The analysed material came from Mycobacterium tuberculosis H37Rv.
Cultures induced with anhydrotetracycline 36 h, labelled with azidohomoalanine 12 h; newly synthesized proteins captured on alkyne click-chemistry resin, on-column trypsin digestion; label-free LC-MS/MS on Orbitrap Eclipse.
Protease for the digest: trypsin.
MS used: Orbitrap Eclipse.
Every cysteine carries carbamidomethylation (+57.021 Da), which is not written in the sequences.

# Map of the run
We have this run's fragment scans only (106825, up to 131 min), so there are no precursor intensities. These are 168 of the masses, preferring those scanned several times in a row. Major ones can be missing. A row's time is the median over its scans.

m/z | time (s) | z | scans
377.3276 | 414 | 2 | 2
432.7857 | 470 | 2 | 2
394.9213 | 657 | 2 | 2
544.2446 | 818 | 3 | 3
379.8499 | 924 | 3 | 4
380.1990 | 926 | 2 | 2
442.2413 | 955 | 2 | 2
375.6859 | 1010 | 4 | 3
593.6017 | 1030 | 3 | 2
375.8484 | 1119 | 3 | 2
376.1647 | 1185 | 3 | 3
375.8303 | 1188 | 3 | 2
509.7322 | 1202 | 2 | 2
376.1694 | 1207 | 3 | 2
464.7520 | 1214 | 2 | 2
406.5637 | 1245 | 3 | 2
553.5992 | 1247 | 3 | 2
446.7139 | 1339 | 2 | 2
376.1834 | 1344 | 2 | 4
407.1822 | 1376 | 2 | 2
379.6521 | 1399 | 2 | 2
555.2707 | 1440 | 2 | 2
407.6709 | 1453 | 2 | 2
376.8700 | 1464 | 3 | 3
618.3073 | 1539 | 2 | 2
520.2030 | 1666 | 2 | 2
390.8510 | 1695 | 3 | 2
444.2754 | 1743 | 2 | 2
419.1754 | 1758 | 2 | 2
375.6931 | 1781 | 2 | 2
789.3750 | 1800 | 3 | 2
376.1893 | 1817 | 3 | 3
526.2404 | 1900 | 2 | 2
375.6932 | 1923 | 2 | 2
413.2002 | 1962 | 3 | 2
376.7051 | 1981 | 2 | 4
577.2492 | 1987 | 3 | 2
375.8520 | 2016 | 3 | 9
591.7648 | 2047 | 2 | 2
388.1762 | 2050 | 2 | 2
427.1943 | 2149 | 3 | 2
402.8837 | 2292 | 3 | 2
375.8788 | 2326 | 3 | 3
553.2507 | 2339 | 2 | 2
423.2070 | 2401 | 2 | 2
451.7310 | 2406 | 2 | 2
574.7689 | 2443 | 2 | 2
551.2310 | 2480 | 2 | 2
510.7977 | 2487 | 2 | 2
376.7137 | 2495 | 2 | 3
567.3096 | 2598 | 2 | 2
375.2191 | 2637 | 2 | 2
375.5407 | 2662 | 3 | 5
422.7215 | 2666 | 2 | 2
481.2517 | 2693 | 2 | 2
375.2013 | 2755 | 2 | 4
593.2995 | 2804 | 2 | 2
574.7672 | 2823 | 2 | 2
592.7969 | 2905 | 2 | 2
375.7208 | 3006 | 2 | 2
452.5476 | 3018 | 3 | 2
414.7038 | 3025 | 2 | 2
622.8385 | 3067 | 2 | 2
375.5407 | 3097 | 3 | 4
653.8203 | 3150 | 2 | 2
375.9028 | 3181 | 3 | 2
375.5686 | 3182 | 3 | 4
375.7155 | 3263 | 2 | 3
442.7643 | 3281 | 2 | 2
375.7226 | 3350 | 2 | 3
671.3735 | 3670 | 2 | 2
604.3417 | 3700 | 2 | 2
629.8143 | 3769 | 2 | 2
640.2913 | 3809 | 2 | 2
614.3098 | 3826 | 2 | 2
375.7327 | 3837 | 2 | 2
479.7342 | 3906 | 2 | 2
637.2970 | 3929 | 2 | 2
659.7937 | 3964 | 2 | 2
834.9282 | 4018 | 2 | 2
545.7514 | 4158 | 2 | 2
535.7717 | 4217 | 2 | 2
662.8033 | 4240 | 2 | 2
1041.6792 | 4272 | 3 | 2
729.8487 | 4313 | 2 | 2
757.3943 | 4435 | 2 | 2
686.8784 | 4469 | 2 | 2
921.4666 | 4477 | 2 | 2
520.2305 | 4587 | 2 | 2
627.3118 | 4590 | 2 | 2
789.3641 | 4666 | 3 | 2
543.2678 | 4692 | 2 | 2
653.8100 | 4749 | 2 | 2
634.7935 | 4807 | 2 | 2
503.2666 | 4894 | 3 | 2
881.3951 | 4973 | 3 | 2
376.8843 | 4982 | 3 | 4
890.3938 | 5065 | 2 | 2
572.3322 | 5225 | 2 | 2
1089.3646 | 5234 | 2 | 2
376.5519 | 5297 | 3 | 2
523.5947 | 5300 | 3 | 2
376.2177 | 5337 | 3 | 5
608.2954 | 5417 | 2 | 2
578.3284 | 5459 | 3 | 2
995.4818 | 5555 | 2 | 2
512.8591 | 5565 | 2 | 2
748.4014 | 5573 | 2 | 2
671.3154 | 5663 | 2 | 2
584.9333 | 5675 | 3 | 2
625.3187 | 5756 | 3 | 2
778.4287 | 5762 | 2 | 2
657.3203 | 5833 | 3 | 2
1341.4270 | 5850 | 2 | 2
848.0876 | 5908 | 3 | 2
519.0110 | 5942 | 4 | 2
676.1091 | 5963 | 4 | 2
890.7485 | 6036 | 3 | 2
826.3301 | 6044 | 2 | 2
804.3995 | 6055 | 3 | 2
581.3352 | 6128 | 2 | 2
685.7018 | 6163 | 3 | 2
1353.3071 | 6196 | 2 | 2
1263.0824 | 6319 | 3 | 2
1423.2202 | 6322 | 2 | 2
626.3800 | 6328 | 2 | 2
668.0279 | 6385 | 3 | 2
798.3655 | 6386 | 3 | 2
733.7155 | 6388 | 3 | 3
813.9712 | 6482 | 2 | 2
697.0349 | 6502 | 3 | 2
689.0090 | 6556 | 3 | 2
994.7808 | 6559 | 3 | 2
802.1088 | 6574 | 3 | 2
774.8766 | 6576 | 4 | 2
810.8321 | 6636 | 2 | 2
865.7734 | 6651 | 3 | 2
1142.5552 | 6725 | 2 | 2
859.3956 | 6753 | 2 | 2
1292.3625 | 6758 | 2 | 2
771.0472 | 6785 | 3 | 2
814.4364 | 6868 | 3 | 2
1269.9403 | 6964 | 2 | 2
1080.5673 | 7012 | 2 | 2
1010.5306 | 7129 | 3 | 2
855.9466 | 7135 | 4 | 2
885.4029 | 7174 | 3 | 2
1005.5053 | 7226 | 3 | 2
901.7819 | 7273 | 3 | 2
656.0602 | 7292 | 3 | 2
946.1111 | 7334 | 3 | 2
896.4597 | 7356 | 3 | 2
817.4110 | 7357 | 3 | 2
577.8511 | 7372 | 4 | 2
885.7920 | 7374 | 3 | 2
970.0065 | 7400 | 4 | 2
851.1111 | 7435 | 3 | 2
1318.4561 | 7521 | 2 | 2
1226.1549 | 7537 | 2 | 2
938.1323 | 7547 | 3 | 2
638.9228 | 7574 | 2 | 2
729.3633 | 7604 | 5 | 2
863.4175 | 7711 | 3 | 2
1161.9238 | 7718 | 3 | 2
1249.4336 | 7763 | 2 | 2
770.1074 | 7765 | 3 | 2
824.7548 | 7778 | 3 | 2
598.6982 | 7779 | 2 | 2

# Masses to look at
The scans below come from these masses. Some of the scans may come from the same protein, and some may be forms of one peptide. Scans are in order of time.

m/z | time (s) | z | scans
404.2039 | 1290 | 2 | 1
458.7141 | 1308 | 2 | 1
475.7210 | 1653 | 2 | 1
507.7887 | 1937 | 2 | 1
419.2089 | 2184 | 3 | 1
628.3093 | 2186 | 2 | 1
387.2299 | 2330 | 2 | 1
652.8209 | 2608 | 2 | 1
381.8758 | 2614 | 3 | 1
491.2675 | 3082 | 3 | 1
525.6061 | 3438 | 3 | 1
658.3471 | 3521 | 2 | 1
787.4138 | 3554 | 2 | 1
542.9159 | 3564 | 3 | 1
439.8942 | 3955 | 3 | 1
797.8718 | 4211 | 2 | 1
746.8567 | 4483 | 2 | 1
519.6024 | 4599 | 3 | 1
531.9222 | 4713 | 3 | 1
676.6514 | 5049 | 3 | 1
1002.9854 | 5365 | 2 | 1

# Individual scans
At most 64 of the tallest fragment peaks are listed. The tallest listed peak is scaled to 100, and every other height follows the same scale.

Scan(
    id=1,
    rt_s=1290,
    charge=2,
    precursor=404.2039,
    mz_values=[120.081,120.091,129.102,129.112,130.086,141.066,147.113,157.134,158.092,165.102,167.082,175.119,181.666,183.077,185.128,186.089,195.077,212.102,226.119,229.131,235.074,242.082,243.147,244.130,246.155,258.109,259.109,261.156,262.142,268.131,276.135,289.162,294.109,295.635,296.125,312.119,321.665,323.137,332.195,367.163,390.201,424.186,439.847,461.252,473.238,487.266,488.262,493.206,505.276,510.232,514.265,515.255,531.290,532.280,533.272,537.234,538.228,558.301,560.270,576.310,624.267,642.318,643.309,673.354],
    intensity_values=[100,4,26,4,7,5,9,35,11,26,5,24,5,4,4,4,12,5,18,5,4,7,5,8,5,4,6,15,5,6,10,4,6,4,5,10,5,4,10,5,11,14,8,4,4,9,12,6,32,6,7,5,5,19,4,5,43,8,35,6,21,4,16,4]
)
Proposed peptide: FQEAANK (confidence 98%)
Peak identities:
* 120.081 = immonium F
* 129.102 = y1-18
* 130.086 = y1-17
* 147.113 = y1
* 243.147 = y2-18
* 244.130 = y2-17
* 259.109 = b2-17
* 261.156 = y2
* 276.135 = b2
* 321.665 = y6-18^2
* 332.195 = y3
* 514.265 = y5-18
* 515.255 = y5-17
* 532.280 = y5
* 642.318 = y6-18
* 643.309 = y6-17

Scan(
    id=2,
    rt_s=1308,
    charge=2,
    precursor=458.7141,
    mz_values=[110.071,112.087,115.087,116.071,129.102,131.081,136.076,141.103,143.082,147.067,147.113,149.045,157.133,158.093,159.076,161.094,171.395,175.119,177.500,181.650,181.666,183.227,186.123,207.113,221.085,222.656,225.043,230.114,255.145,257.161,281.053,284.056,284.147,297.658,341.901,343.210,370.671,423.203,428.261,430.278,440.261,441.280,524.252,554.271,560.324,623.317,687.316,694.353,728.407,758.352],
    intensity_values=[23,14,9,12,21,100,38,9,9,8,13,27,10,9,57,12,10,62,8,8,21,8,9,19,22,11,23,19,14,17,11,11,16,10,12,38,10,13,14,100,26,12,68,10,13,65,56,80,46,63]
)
Proposed peptide: SAAYTM(+15.99)TR (confidence 99%)
Peak identities:
* 112.087 = immonium R-17
* 131.081 = a2
* 136.076 = immonium Y
* 158.093 = y1-17
* 159.076 = b2
* 175.119 = y1
* 230.114 = b3
* 370.671 = y6-18^2
* 423.203 = y3
* 524.252 = y4
* 623.317 = y5-64
* 687.316 = y5
* 694.353 = y6-64
* 758.352 = y6

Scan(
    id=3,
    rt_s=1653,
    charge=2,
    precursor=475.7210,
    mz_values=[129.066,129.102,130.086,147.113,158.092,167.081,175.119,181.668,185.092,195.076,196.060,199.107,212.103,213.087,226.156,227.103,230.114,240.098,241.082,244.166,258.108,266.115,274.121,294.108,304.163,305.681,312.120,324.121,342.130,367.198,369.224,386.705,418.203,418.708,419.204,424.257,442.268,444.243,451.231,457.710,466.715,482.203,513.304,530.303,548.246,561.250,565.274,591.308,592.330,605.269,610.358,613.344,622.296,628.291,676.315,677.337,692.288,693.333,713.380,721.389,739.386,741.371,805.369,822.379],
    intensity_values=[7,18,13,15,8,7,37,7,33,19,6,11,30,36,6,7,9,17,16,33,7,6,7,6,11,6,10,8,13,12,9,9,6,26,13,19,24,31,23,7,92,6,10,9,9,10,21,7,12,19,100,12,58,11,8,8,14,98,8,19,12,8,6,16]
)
Proposed peptide: QEAGNFER (confidence 99%)
Peak identities:
* 129.066 = AG internal
* 158.092 = y1-17
* 175.119 = y1
* 230.114 = a2
* 240.098 = b2-18
* 241.082 = b2-17
* 258.108 = b2
* 304.163 = y2
* 312.120 = b3-17
* 451.231 = y3
* 466.715 = parent-18^2
* 482.203 = b5-18
* 548.246 = y4-17
* 565.274 = y4
* 605.269 = y5-17
* 622.296 = y5
* 676.315 = y6-17
* 693.333 = y6
* 822.379 = y7

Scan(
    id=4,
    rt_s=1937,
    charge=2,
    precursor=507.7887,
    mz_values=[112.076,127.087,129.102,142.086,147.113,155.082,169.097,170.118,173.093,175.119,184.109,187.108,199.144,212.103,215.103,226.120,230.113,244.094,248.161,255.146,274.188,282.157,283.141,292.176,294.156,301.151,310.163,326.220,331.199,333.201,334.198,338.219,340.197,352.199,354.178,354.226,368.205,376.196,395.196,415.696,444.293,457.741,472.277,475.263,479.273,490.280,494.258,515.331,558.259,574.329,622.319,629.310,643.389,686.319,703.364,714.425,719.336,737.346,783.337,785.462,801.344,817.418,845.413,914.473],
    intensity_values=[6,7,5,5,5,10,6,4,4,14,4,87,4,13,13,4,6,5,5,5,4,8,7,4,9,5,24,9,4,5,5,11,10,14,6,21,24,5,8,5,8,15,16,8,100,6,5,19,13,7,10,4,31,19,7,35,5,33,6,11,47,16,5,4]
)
Proposed peptide: AGTAAQAAVVR (confidence 99%)
Peak identities:
* 175.119 = y1
* 212.103 = b3-18
* 230.113 = b3
* 274.188 = y2
* 283.141 = b4-18
* 301.151 = b4
* 354.178 = b5-18
* 444.293 = y4
* 515.331 = y5
* 643.389 = y6
* 714.425 = y7
* 785.462 = y8

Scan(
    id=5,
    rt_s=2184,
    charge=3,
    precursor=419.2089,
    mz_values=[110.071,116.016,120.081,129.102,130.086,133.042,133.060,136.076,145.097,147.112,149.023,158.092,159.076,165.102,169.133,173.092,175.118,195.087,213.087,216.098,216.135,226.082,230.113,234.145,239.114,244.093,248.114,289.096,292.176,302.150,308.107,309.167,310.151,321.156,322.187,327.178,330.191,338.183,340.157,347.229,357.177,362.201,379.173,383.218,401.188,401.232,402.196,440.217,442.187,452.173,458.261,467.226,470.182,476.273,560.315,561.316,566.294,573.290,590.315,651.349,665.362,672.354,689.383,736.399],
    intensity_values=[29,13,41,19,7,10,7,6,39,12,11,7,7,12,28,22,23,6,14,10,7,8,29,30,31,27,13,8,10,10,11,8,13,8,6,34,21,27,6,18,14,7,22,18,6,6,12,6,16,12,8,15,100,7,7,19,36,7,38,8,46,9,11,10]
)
Proposed peptide: HTACPVNELSK (confidence 99%)
Peak identities:
* 110.071 = immonium H
* 129.102 = y1-18
* 130.086 = y1-17
* 133.042 = immonium C(cam)
* 147.112 = y1
* 216.135 = y2-18
* 234.145 = y2
* 239.114 = b2
* 310.151 = b3
* 347.229 = y3
* 357.177 = NEL internal
* 440.217 = PVNE internal
* 442.187 = a4
* 452.173 = b4-18
* 458.261 = y4-18
* 470.182 = b4
* 476.273 = y4
* 573.290 = y5-17
* 590.315 = y5
* 672.354 = y6-17
* 689.383 = y6
Probable co-eluting peptide: TAVVEYR (2+), giving b2 173.092, y1 175.118, y2 338.183, y3 467.226, y4 566.294, y5 665.362, y6 736.399

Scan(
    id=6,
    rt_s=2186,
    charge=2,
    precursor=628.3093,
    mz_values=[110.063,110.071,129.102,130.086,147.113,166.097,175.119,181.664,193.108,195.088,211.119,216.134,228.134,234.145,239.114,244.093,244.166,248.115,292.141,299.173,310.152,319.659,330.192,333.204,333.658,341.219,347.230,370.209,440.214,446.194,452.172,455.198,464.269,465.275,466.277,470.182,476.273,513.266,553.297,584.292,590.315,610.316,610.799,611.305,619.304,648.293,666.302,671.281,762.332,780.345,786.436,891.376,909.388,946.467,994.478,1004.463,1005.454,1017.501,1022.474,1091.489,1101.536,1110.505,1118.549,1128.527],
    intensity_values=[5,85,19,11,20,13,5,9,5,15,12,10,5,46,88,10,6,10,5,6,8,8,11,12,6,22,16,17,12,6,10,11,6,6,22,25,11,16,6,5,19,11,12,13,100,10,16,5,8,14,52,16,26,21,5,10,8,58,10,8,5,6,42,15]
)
The same neutral mass as scan 5, at another charge and at about the same time. Shared peaks include that scan's b2, b3, b4, y1, y2, y3, y4 and y5.
Proposed peptide: HTACPVNELSK (confidence 99%)
Peak identities:
* 110.071 = immonium H
* 129.102 = y1-18
* 130.086 = y1-17
* 147.113 = y1
* 211.119 = a2
* 216.134 = y2-18
* 234.145 = y2
* 239.114 = b2
* 244.093 = NE internal
* 292.141 = b3-18
* 310.152 = b3
* 333.658 = b6^2
* 347.230 = y3
* 440.214 = PVNE internal
* 446.194 = b8-18^2
* 452.172 = b4-18
* 455.198 = b8^2
* 470.182 = b4
* 476.273 = y4
* 553.297 = PVNEL internal
* 590.315 = y5
* 619.304 = parent-18^2
* 648.293 = b6-18
* 666.302 = b6
* 762.332 = b7-18
* 780.345 = b7
* 786.436 = y7
* 891.376 = b8-18
* 909.388 = b8
* 946.467 = y8
* 994.478 = a9
* 1004.463 = b9-18
* 1005.454 = b9-17
* 1017.501 = y9
* 1022.474 = b9
* 1091.489 = b10-18
* 1118.549 = y10

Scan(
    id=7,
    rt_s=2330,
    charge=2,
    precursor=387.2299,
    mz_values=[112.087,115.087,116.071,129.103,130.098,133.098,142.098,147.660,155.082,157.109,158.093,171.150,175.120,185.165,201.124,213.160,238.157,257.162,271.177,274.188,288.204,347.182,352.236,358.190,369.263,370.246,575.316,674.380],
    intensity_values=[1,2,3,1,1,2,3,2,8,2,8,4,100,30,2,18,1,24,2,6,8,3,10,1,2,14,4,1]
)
Proposed peptide: VVTADLR (confidence 95%)
Peak identities:
* 112.087 = immonium R-17
* 157.109 = y1-18
* 158.093 = y1-17
* 171.150 = a2
* 175.120 = y1
* 201.124 = VT internal
* 271.177 = y2-17
* 288.204 = y2
* 575.316 = y5
* 674.380 = y6

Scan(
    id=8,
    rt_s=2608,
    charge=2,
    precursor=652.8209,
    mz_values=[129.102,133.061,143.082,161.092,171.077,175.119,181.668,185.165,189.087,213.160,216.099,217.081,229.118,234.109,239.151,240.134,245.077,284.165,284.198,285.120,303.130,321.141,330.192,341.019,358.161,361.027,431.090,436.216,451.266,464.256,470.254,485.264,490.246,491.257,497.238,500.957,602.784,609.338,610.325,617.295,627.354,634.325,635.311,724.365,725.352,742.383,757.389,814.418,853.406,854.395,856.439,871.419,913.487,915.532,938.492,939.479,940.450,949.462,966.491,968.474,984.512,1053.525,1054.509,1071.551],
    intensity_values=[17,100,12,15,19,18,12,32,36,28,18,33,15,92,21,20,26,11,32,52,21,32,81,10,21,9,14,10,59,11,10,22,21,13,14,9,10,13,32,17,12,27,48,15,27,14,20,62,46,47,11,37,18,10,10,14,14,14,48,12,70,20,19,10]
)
Proposed peptide: QKQELDEISTN (confidence 99%)
Peak identities:
* 133.061 = y1
* 161.092 = ST-28 internal
* 171.077 = ST-18 internal
* 189.087 = ST internal
* 216.099 = y2-18
* 217.081 = y2-17
* 229.118 = LD internal
* 234.109 = y2
* 239.151 = b2-18
* 240.134 = b2-17
* 303.130 = y3-18
* 321.141 = y3
* 358.161 = ELD internal
* 436.216 = b7^2
* 497.238 = b4-17
* 609.338 = b5-18
* 610.325 = b5-17
* 627.354 = b5
* 724.365 = b6-18
* 725.352 = b6-17
* 742.383 = b6
* 853.406 = b7-18
* 854.395 = b7-17
* 871.419 = b7
* 966.491 = b8-18
* 984.512 = b8
* 1053.525 = b9-18
* 1054.509 = b9-17
* 1071.551 = b9

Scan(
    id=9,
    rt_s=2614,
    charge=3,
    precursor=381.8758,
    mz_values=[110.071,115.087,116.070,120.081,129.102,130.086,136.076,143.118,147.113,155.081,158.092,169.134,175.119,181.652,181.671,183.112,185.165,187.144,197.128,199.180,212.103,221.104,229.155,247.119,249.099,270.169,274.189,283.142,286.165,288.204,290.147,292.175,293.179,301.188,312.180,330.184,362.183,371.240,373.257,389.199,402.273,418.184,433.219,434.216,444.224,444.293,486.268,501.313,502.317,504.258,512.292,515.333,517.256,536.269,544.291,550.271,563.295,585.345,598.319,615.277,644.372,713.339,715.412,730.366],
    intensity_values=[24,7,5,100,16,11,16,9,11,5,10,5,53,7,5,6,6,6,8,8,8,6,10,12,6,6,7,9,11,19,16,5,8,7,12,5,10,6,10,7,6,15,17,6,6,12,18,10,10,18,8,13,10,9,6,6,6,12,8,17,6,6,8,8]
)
Relative to scan 4, this peptide measures about 129.04 Da heavier. The peaks in common include that scan's y1, y2, y4 and y5.
Proposed peptide: GAAGTAAQ(+0.98)AAVVR (confidence 99%)
Peak identities:
* 158.092 = y1-17
* 175.119 = y1
* 274.189 = y2
* 373.257 = y3
* 444.293 = y4
* 515.333 = y5
* 644.372 = y6
* 715.412 = y7

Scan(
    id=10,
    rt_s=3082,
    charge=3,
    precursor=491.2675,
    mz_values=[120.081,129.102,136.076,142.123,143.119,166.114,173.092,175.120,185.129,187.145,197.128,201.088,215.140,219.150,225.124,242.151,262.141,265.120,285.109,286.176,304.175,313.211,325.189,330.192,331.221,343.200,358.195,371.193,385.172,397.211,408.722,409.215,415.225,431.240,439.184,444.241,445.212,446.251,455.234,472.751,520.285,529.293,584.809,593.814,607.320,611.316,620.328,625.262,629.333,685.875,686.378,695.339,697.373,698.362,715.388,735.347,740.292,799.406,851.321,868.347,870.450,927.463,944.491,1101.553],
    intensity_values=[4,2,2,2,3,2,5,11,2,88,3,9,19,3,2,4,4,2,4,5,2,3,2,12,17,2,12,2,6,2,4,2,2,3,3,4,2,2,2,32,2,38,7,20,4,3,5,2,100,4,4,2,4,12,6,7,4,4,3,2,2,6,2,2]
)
Proposed peptide: TLAELGATPTADRR (confidence 99%)
Peak identities:
* 166.114 = y2^2
* 173.092 = AT internal
* 175.120 = y1
* 185.129 = LA internal
* 187.145 = a2
* 197.128 = b2-18
* 201.088 = AE internal
* 215.140 = b2
* 242.151 = LGA internal
* 286.176 = b3
* 313.211 = y2-18
* 331.221 = y2
* 343.200 = LGAT internal
* 358.195 = y6^2
* 371.193 = AELG internal
* 385.172 = PTAD internal
* 397.211 = b4-18
* 408.722 = y7^2
* 444.241 = y8^2
* 446.251 = y3
* 472.751 = y9^2
* 520.285 = y10-18^2
* 529.293 = y10^2
* 584.809 = y11-18^2
* 593.814 = y11^2
* 620.328 = y12-18^2
* 629.333 = y12^2
* 685.875 = y13^2
* 686.378 = y13^2 M+1
* 697.373 = y6-18
* 698.362 = y6-17
* 715.388 = y6
* 799.406 = y7-17
* 870.450 = y8-17
* 927.463 = y9-17
* 944.491 = y9

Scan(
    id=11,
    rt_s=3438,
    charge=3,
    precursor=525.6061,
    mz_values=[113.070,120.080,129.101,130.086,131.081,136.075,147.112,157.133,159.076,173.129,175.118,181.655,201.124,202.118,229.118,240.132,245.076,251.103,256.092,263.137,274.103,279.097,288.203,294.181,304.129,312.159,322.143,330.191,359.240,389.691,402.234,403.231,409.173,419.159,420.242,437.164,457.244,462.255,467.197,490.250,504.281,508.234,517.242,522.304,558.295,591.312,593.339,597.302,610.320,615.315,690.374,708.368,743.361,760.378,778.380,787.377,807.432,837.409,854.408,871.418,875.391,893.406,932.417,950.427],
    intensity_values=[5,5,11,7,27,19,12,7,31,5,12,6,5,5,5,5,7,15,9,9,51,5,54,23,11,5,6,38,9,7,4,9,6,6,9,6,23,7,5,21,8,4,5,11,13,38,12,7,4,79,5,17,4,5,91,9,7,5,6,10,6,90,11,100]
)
Relative to scan 8, this peptide measures about 270.17 Da heavier. The peaks in common include scan 8's b7. Shifted by that mass: that scan's y1 to 403.231 (y3 here), y2 to 504.281 (y4 here), y3 to 591.312 (y5 here).
Proposed peptide: QKQELDEISTN(+0.98)IR (confidence 80%)
Peak identities:
* 120.080 = b2-18^2
* 175.118 = y1
* 202.118 = y3^2
* 240.132 = b2-17
* 288.203 = y2
* 403.231 = y3
* 504.281 = y4
* 591.312 = y5
* 610.320 = b5-17
* 871.418 = b7

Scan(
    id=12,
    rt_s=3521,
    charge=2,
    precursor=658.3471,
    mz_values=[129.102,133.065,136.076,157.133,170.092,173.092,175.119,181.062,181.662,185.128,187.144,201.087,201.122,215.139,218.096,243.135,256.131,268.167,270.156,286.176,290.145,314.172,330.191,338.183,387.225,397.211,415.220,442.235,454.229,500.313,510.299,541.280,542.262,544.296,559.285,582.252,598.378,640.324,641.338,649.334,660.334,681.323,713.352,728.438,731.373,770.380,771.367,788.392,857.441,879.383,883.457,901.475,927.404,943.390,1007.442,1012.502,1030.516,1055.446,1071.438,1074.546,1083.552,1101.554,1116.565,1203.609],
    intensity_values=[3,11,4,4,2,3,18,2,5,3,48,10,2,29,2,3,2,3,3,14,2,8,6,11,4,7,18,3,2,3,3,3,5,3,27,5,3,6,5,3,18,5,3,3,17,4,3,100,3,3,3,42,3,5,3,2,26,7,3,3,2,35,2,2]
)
Relative to scan 10, the neutral mass is about 156.10 Da lighter. Shared peaks include scan 10's b2, b3 and y1. Shifted by that mass: scan 10's y3 to 290.145 (y2 here), y6 to 559.285 (y5 here), y9 to 788.392 (y8 here).
Proposed peptide: TLAELGATPTADR (confidence 99%)
Peak identities:
* 157.133 = LA-28 internal
* 173.092 = AT internal
* 175.119 = y1
* 185.128 = LA internal
* 187.144 = a2
* 201.087 = AE internal
* 215.139 = b2
* 243.135 = EL internal
* 268.167 = b3-18
* 286.176 = b3
* 290.145 = y2
* 314.172 = LAE internal
* 387.225 = a4
* 397.211 = b4-18
* 415.220 = b4
* 442.235 = y9-18^2
* 510.299 = b5-18
* 541.280 = y5-18
* 542.262 = y5-17
* 559.285 = y5
* 660.334 = y6
* 713.352 = y7-18
* 731.373 = y7
* 770.380 = y8-18
* 771.367 = y8-17
* 788.392 = y8
* 883.457 = y9-18
* 901.475 = y9
* 1012.502 = y10-18
* 1030.516 = y10
* 1083.552 = y11-18
* 1101.554 = y11

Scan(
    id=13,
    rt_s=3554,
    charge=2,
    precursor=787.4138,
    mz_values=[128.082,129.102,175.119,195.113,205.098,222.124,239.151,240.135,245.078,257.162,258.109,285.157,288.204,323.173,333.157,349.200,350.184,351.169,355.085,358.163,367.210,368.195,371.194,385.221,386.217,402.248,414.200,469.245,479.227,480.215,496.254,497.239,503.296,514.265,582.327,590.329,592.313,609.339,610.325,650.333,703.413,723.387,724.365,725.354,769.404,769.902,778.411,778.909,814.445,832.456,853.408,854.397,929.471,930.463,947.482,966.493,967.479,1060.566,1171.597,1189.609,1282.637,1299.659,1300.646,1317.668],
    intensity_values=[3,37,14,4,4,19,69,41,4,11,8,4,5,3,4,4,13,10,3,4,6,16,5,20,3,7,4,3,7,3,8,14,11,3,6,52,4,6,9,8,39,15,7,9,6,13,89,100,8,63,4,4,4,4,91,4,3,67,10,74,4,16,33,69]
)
Against scan 8, the neutral mass is about 269.19 Da heavier. Moved by the same mass: that scan's y1 to 402.248 (y3 here), y2 to 503.296 (y4 here), y3 to 590.329 (y5 here).
Proposed peptide: QKQELDEISTNIR (confidence 99%)
Peak identities:
* 175.119 = y1
* 239.151 = b2-18
* 240.135 = b2-17
* 245.078 = DE internal
* 257.162 = b2
* 258.109 = QE internal
* 288.204 = y2
* 358.163 = ELD internal
* 367.210 = b3-18
* 368.195 = b3-17
* 371.194 = QEL internal
* 385.221 = b3
* 402.248 = y3
* 496.254 = b4-18
* 497.239 = b4-17
* 503.296 = y4
* 514.265 = b4
* 590.329 = y5
* 609.339 = b5-18
* 610.325 = b5-17
* 650.333 = y11-18^2
* 703.413 = y6
* 723.387 = y12^2
* 724.365 = b6-18
* 725.354 = b6-17
* 778.411 = parent-18^2
* 778.909 = parent-17^2
* 814.445 = y7-18
* 832.456 = y7
* 853.408 = b7-18
* 854.397 = b7-17
* 929.471 = y8-18
* 930.463 = y8-17
* 947.482 = y8
* 966.493 = b8-18
* 967.479 = b8-17
* 1060.566 = y9
* 1171.597 = y10-18
* 1189.609 = y10
* 1299.659 = y11-18
* 1300.646 = y11-17
* 1317.668 = y11

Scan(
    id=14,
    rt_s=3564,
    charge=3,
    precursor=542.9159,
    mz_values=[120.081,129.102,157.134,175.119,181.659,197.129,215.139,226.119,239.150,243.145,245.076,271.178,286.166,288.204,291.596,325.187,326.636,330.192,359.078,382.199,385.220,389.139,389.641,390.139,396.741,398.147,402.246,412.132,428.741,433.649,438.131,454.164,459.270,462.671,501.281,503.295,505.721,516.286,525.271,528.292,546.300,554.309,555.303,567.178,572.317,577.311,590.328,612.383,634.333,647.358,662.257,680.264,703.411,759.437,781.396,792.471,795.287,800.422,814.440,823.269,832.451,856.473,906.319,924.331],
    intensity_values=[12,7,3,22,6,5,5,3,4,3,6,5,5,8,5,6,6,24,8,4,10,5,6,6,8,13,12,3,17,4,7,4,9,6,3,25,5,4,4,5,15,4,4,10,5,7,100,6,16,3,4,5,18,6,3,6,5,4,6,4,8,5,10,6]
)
Relative to scan 13, this peptide measures about 52.91 Da heavier. The peaks in common include scan 13's b3, y1, y2, y3, y4, y5, y6 and y7. Moved by the same mass: scan 13's b4 to 567.178.
Proposed peptide: QKQELDEISTNIR + an iron(III) ion in place of three protons (+52.911 Da) (site open) (confidence 90%)
Peak identities:
* 120.081 = b2-18^2
* 175.119 = y1
* 239.150 = b2-18
* 243.145 = y4-18^2
* 245.076 = DE internal
* 271.178 = y2-17
* 288.204 = y2
* 385.220 = b3
* 389.139 = b6-18^2
* 398.147 = b6^2
* 402.246 = y3
* 462.671 = b7^2
* 503.295 = y4
* 567.178 = b4
* 572.317 = y5-18
* 590.328 = y5
* 662.257 = b5-18
* 680.264 = b5
* 703.411 = y6
* 795.287 = b6
* 814.440 = y7-18
* 832.451 = y7
* 906.319 = b7-18
* 924.331 = b7

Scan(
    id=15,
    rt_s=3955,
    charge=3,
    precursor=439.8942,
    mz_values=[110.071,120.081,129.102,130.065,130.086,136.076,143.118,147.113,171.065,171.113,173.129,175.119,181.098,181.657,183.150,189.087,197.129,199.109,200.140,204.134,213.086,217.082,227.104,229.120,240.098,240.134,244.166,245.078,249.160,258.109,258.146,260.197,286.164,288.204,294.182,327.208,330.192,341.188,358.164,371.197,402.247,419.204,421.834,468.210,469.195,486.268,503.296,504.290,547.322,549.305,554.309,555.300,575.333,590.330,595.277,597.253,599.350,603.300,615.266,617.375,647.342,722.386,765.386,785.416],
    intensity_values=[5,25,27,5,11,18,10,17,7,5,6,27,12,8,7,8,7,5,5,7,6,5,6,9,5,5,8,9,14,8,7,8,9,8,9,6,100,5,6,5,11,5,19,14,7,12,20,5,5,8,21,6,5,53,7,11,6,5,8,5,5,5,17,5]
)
Relative to scan 13, the neutral mass is about 256.15 Da lighter. Recurring here: that scan's y1, y2, y3, y4 and y5. Moved by the same mass: that scan's b4 to 258.109 (b2 here).
Proposed peptide: QELDEISTNIR (confidence 99%)
Peak identities:
* 175.119 = y1
* 240.098 = b2-18
* 258.109 = b2
* 288.204 = y2
* 358.164 = ELD internal
* 371.197 = b3
* 402.247 = y3
* 468.210 = b4-18
* 469.195 = b4-17
* 486.268 = y4-17
* 503.296 = y4
* 590.330 = y5
* 597.253 = b5-18
* 615.266 = b5

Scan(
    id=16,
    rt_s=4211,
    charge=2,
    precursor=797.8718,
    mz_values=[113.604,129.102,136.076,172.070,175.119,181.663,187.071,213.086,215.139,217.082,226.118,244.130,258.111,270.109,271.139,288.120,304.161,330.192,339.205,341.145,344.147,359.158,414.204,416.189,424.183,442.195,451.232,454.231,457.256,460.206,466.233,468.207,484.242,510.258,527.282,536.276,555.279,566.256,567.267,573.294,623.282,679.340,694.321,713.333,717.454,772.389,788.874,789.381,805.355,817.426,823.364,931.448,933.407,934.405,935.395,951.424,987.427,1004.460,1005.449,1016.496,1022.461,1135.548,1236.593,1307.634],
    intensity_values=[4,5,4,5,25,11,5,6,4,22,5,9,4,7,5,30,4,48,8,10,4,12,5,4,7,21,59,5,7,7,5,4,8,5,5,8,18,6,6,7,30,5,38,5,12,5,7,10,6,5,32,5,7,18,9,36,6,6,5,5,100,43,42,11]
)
Relative to scan 3, this peptide measures about 644.30 Da heavier. Recurring here: that scan's y1, y2 and y3.
Proposed peptide: TDAATLAQEAGN(+0.98)FER (confidence 99%)
Peak identities:
* 175.119 = y1
* 187.071 = DA internal
* 215.139 = TL internal
* 217.082 = b2
* 226.118 = AAT-18 internal
* 244.130 = AAT internal
* 258.111 = QE internal
* 270.109 = b3-18
* 288.120 = b3
* 304.161 = y2
* 341.145 = b4-18
* 359.158 = b4
* 442.195 = b5-18
* 451.232 = y3
* 460.206 = b5
* 555.279 = b6-18
* 566.256 = y4
* 573.294 = b6
* 623.282 = y5
* 694.321 = y6
* 772.389 = b8
* 788.874 = parent-18^2
* 789.381 = parent-18^2 M+1
* 805.355 = y7-18
* 823.364 = y7
* 933.407 = y8-18
* 934.405 = y8-17
* 951.424 = y8
* 1004.460 = y9-18
* 1022.461 = y9
* 1135.548 = y10
* 1236.593 = y11
* 1307.634 = y12

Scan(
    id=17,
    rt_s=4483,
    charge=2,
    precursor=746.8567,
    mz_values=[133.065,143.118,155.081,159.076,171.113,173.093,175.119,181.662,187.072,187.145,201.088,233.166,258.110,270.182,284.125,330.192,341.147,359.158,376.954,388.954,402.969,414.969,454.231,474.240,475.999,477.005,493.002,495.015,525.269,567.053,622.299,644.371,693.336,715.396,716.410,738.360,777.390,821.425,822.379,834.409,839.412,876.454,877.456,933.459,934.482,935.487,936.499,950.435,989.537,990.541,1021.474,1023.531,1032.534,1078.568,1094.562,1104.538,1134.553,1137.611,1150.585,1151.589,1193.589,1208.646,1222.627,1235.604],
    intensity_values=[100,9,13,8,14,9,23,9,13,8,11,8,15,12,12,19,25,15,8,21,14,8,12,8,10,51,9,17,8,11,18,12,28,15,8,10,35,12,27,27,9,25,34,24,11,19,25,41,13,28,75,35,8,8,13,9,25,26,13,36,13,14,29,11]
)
Against scan 3, this peptide measures about 542.27 Da heavier. The peaks in common include that scan's y1, y5, y6 and y7.
Proposed peptide: DAATLAQEAGNFER (confidence 99%)
Peak identities:
* 159.076 = a2
* 175.119 = y1
* 187.072 = b2
* 258.110 = b3
* 341.147 = b4-18
* 359.158 = b4
* 454.231 = b5-18
* 525.269 = b6-18
* 622.299 = y5
* 693.336 = y6
* 822.379 = y7
* 950.435 = y8
* 1021.474 = y9
* 1134.553 = y10
* 1235.604 = y11

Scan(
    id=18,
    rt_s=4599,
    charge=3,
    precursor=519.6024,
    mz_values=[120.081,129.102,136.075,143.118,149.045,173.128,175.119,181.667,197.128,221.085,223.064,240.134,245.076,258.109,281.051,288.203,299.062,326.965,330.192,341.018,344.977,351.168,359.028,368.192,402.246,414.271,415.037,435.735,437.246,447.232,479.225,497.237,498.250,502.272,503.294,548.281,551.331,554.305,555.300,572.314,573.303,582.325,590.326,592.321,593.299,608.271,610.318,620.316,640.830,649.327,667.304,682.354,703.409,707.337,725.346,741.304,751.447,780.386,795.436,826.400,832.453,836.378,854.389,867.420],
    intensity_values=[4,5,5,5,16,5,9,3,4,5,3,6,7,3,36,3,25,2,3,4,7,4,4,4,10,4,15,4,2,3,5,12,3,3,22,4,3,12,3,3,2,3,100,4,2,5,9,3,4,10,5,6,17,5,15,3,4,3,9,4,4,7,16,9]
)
Relative to scan 13, this peptide measures about 17.03 Da lighter. Recurring here: scan 13's y1, y2, y3, y4, y5, y6 and y7. Moved by the same mass: scan 13's b2 to 240.134, b3 to 368.192, b4 to 497.237.
Proposed peptide: (-17.03)-QKQELDEISTNIR (confidence 99%)
Peak identities:
* 175.119 = y1
* 240.134 = b2
* 245.076 = DE internal
* 258.109 = QE internal
* 288.203 = y2
* 351.168 = b3-17
* 368.192 = b3
* 402.246 = y3
* 479.225 = b4-18
* 497.237 = b4
* 503.294 = y4
* 572.314 = y5-18
* 573.303 = y5-17
* 582.325 = a5
* 590.326 = y5
* 593.299 = b5-17
* 610.318 = b5
* 703.409 = y6
* 707.337 = b6-18
* 725.346 = b6
* 826.400 = a7
* 832.453 = y7
* 836.378 = b7-18
* 854.389 = b7

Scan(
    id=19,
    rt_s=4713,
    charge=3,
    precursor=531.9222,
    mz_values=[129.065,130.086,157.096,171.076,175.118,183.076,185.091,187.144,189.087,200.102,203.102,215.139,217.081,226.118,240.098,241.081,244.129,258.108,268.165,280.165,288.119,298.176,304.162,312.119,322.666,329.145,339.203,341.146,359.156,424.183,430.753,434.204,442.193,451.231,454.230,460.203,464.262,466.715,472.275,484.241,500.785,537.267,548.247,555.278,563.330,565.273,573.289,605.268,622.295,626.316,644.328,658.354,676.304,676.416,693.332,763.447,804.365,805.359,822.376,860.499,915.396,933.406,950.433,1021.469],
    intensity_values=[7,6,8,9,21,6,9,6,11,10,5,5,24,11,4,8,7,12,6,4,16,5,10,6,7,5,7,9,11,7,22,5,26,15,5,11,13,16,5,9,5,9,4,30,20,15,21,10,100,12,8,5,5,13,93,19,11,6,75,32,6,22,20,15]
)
Relative to scan 16, this peptide measures about 0.98 Da lighter. Recurring here: that scan's b2, b3, b4, b5, b6, y1, y2 and y3. Shifted by that mass: scan 16's y4 to 565.273, y5 to 622.295, y6 to 693.332, y7 to 822.376, y8 to 950.433.
Proposed peptide: TDAATLAQEAGNFER (confidence 99%)
Peak identities:
* 129.065 = AG internal
* 175.118 = y1
* 187.144 = TL-28 internal
* 189.087 = a2
* 200.102 = AQ internal
* 215.139 = TL internal
* 217.081 = b2
* 226.118 = y3^2
* 240.098 = QE-18 internal
* 244.129 = AAT internal
* 258.108 = QE internal
* 288.119 = b3
* 304.162 = y2
* 329.145 = AQE internal
* 341.146 = b4-18
* 359.156 = b4
* 434.204 = y3-17
* 442.193 = b5-18
* 451.231 = y3
* 460.203 = b5
* 466.715 = y8-18^2
* 548.247 = y4-17
* 555.278 = b6-18
* 565.273 = y4
* 573.289 = b6
* 605.268 = y5-17
* 622.295 = y5
* 626.316 = b7-18
* 644.328 = b7
* 676.304 = y6-17
* 693.332 = y6
* 804.365 = y7-18
* 822.376 = y7
* 933.406 = y8-17
* 950.433 = y8
* 1021.469 = y9
Probable co-eluting peptide: TTPSIVAFAR (2+), giving b2 203.102, y4 464.262, y5 563.330, y6 676.416, y7 763.447, y8 860.499

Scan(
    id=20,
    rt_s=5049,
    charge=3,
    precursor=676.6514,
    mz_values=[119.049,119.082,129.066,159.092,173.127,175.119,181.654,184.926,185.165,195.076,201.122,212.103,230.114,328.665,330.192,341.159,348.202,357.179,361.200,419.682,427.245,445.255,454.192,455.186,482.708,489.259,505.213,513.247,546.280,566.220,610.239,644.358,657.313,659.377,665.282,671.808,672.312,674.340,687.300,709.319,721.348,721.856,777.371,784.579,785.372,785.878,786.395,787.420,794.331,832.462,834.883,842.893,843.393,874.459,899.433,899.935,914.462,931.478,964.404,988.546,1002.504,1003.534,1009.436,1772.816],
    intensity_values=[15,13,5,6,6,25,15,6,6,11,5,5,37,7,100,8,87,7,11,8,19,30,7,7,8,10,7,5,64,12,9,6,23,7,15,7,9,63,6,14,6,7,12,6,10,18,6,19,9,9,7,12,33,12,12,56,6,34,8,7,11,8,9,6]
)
Proposed peptide: TQIDQVESTAGSLQGQWR with an aluminium ion in place of three protons (+23.958 Da) (unlocalised) (confidence 90%)
Peak identities:
* 129.066 = AG internal
* 159.092 = immonium W
* 175.119 = y1
* 201.122 = SL internal
* 212.103 = b2-18
* 230.114 = b2
* 357.179 = QID internal
* 361.200 = y2
* 489.259 = y3
* 546.280 = y4
* 657.313 = y5-17
* 672.312 = y12^2
* 674.340 = y5
* 785.878 = y14^2
* 787.420 = y6
* 843.393 = y15^2
* 874.459 = y7
* 899.935 = y16^2
* 914.462 = y8-17
* 931.478 = y8
* 1002.504 = y9

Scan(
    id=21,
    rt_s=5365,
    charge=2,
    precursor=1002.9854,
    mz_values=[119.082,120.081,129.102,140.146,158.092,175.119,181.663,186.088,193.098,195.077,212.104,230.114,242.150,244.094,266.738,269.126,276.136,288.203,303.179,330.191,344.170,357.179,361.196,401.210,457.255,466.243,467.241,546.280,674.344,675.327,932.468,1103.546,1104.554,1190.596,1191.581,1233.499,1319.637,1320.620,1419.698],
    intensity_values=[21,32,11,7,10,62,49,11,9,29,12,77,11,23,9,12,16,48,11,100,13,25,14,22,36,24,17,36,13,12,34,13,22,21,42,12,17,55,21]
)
Relative to scan 20, this peptide measures about 22.98 Da lighter. Shared peaks include that scan's b2, y1, y2 and y4.
Proposed peptide: TQIDQVESTAGSLQ(+0.98)GQWR (confidence 90%)
Peak identities:
* 158.092 = y1-17
* 175.119 = y1
* 186.088 = GQ internal
* 212.104 = b2-18
* 230.114 = b2
* 242.150 = QI internal
* 244.094 = DQ internal
* 344.170 = y2-17
* 357.179 = QID internal
* 361.196 = y2
* 546.280 = y4
* 675.327 = y5
* 932.468 = y8
* 1104.554 = y10
* 1191.581 = y11
* 1320.620 = y12
* 1419.698 = y13

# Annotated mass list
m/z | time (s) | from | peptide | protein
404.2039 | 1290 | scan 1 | FQEAANK | esxB
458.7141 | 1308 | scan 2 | SAAYTM(+15.99)TR | Rv0726c
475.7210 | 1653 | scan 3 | QEAGNFER | esxB
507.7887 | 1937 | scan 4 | AGTAAQAAVVR | esxB
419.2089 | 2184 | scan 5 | HTACPVNELSK | Rv0726c
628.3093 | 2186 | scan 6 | HTACPVNELSK | Rv0726c
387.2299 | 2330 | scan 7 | VVTADLR | Rv0726c
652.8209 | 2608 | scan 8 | QKQELDEISTN | esxB
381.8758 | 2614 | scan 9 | GAAGTAAQ(+0.98)AAVVR | esxB
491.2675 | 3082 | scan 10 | TLAELGATPTADRR | Rv0726c
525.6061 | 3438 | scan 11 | QKQELDEISTN(+0.98)IR (uncertain) | esxB, if the peptide is right
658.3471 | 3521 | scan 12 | TLAELGATPTADR | Rv0726c
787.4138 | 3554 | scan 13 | QKQELDEISTNIR | esxB
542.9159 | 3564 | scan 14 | QKQELDEISTNIR with an iron(III) ion in place of three protons (+52.911 Da); the site is not settled | esxB
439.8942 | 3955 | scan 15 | QELDEISTNIR | esxB
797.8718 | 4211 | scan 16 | TDAATLAQEAGN(+0.98)FER | esxB
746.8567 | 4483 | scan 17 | DAATLAQEAGNFER | esxB
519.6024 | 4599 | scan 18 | (-17.03)-QKQELDEISTNIR | esxB
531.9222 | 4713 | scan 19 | TDAATLAQEAGNFER | esxB
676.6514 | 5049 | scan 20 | TQIDQVESTAGSLQGQWR and an aluminium ion in place of three protons (+23.958 Da), position not fixed by the fragments | esxB
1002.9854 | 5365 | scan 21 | TQIDQVESTAGSLQ(+0.98)GQWR | esxB

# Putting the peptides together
- Scans 1, 3, 4, 8, 9, 13, 14, 15, 16, 17, 18, 19, 20 and 21: 10 peptides of ESAT-6-like protein EsxB (esxB, P9WNK5). These scans cover residues 6-20 and 27-77 of its 100 residues. Scan 11 may belong here too.
- Scans 2, 5, 6, 7, 10 and 12: 5 peptides of Putative S-adenosyl-L-methionine-dependent methyltransferase Rv0726c (Rv0726c, P9WFI7). These scans cover residues 148-168 and 331-349 of its 367 residues.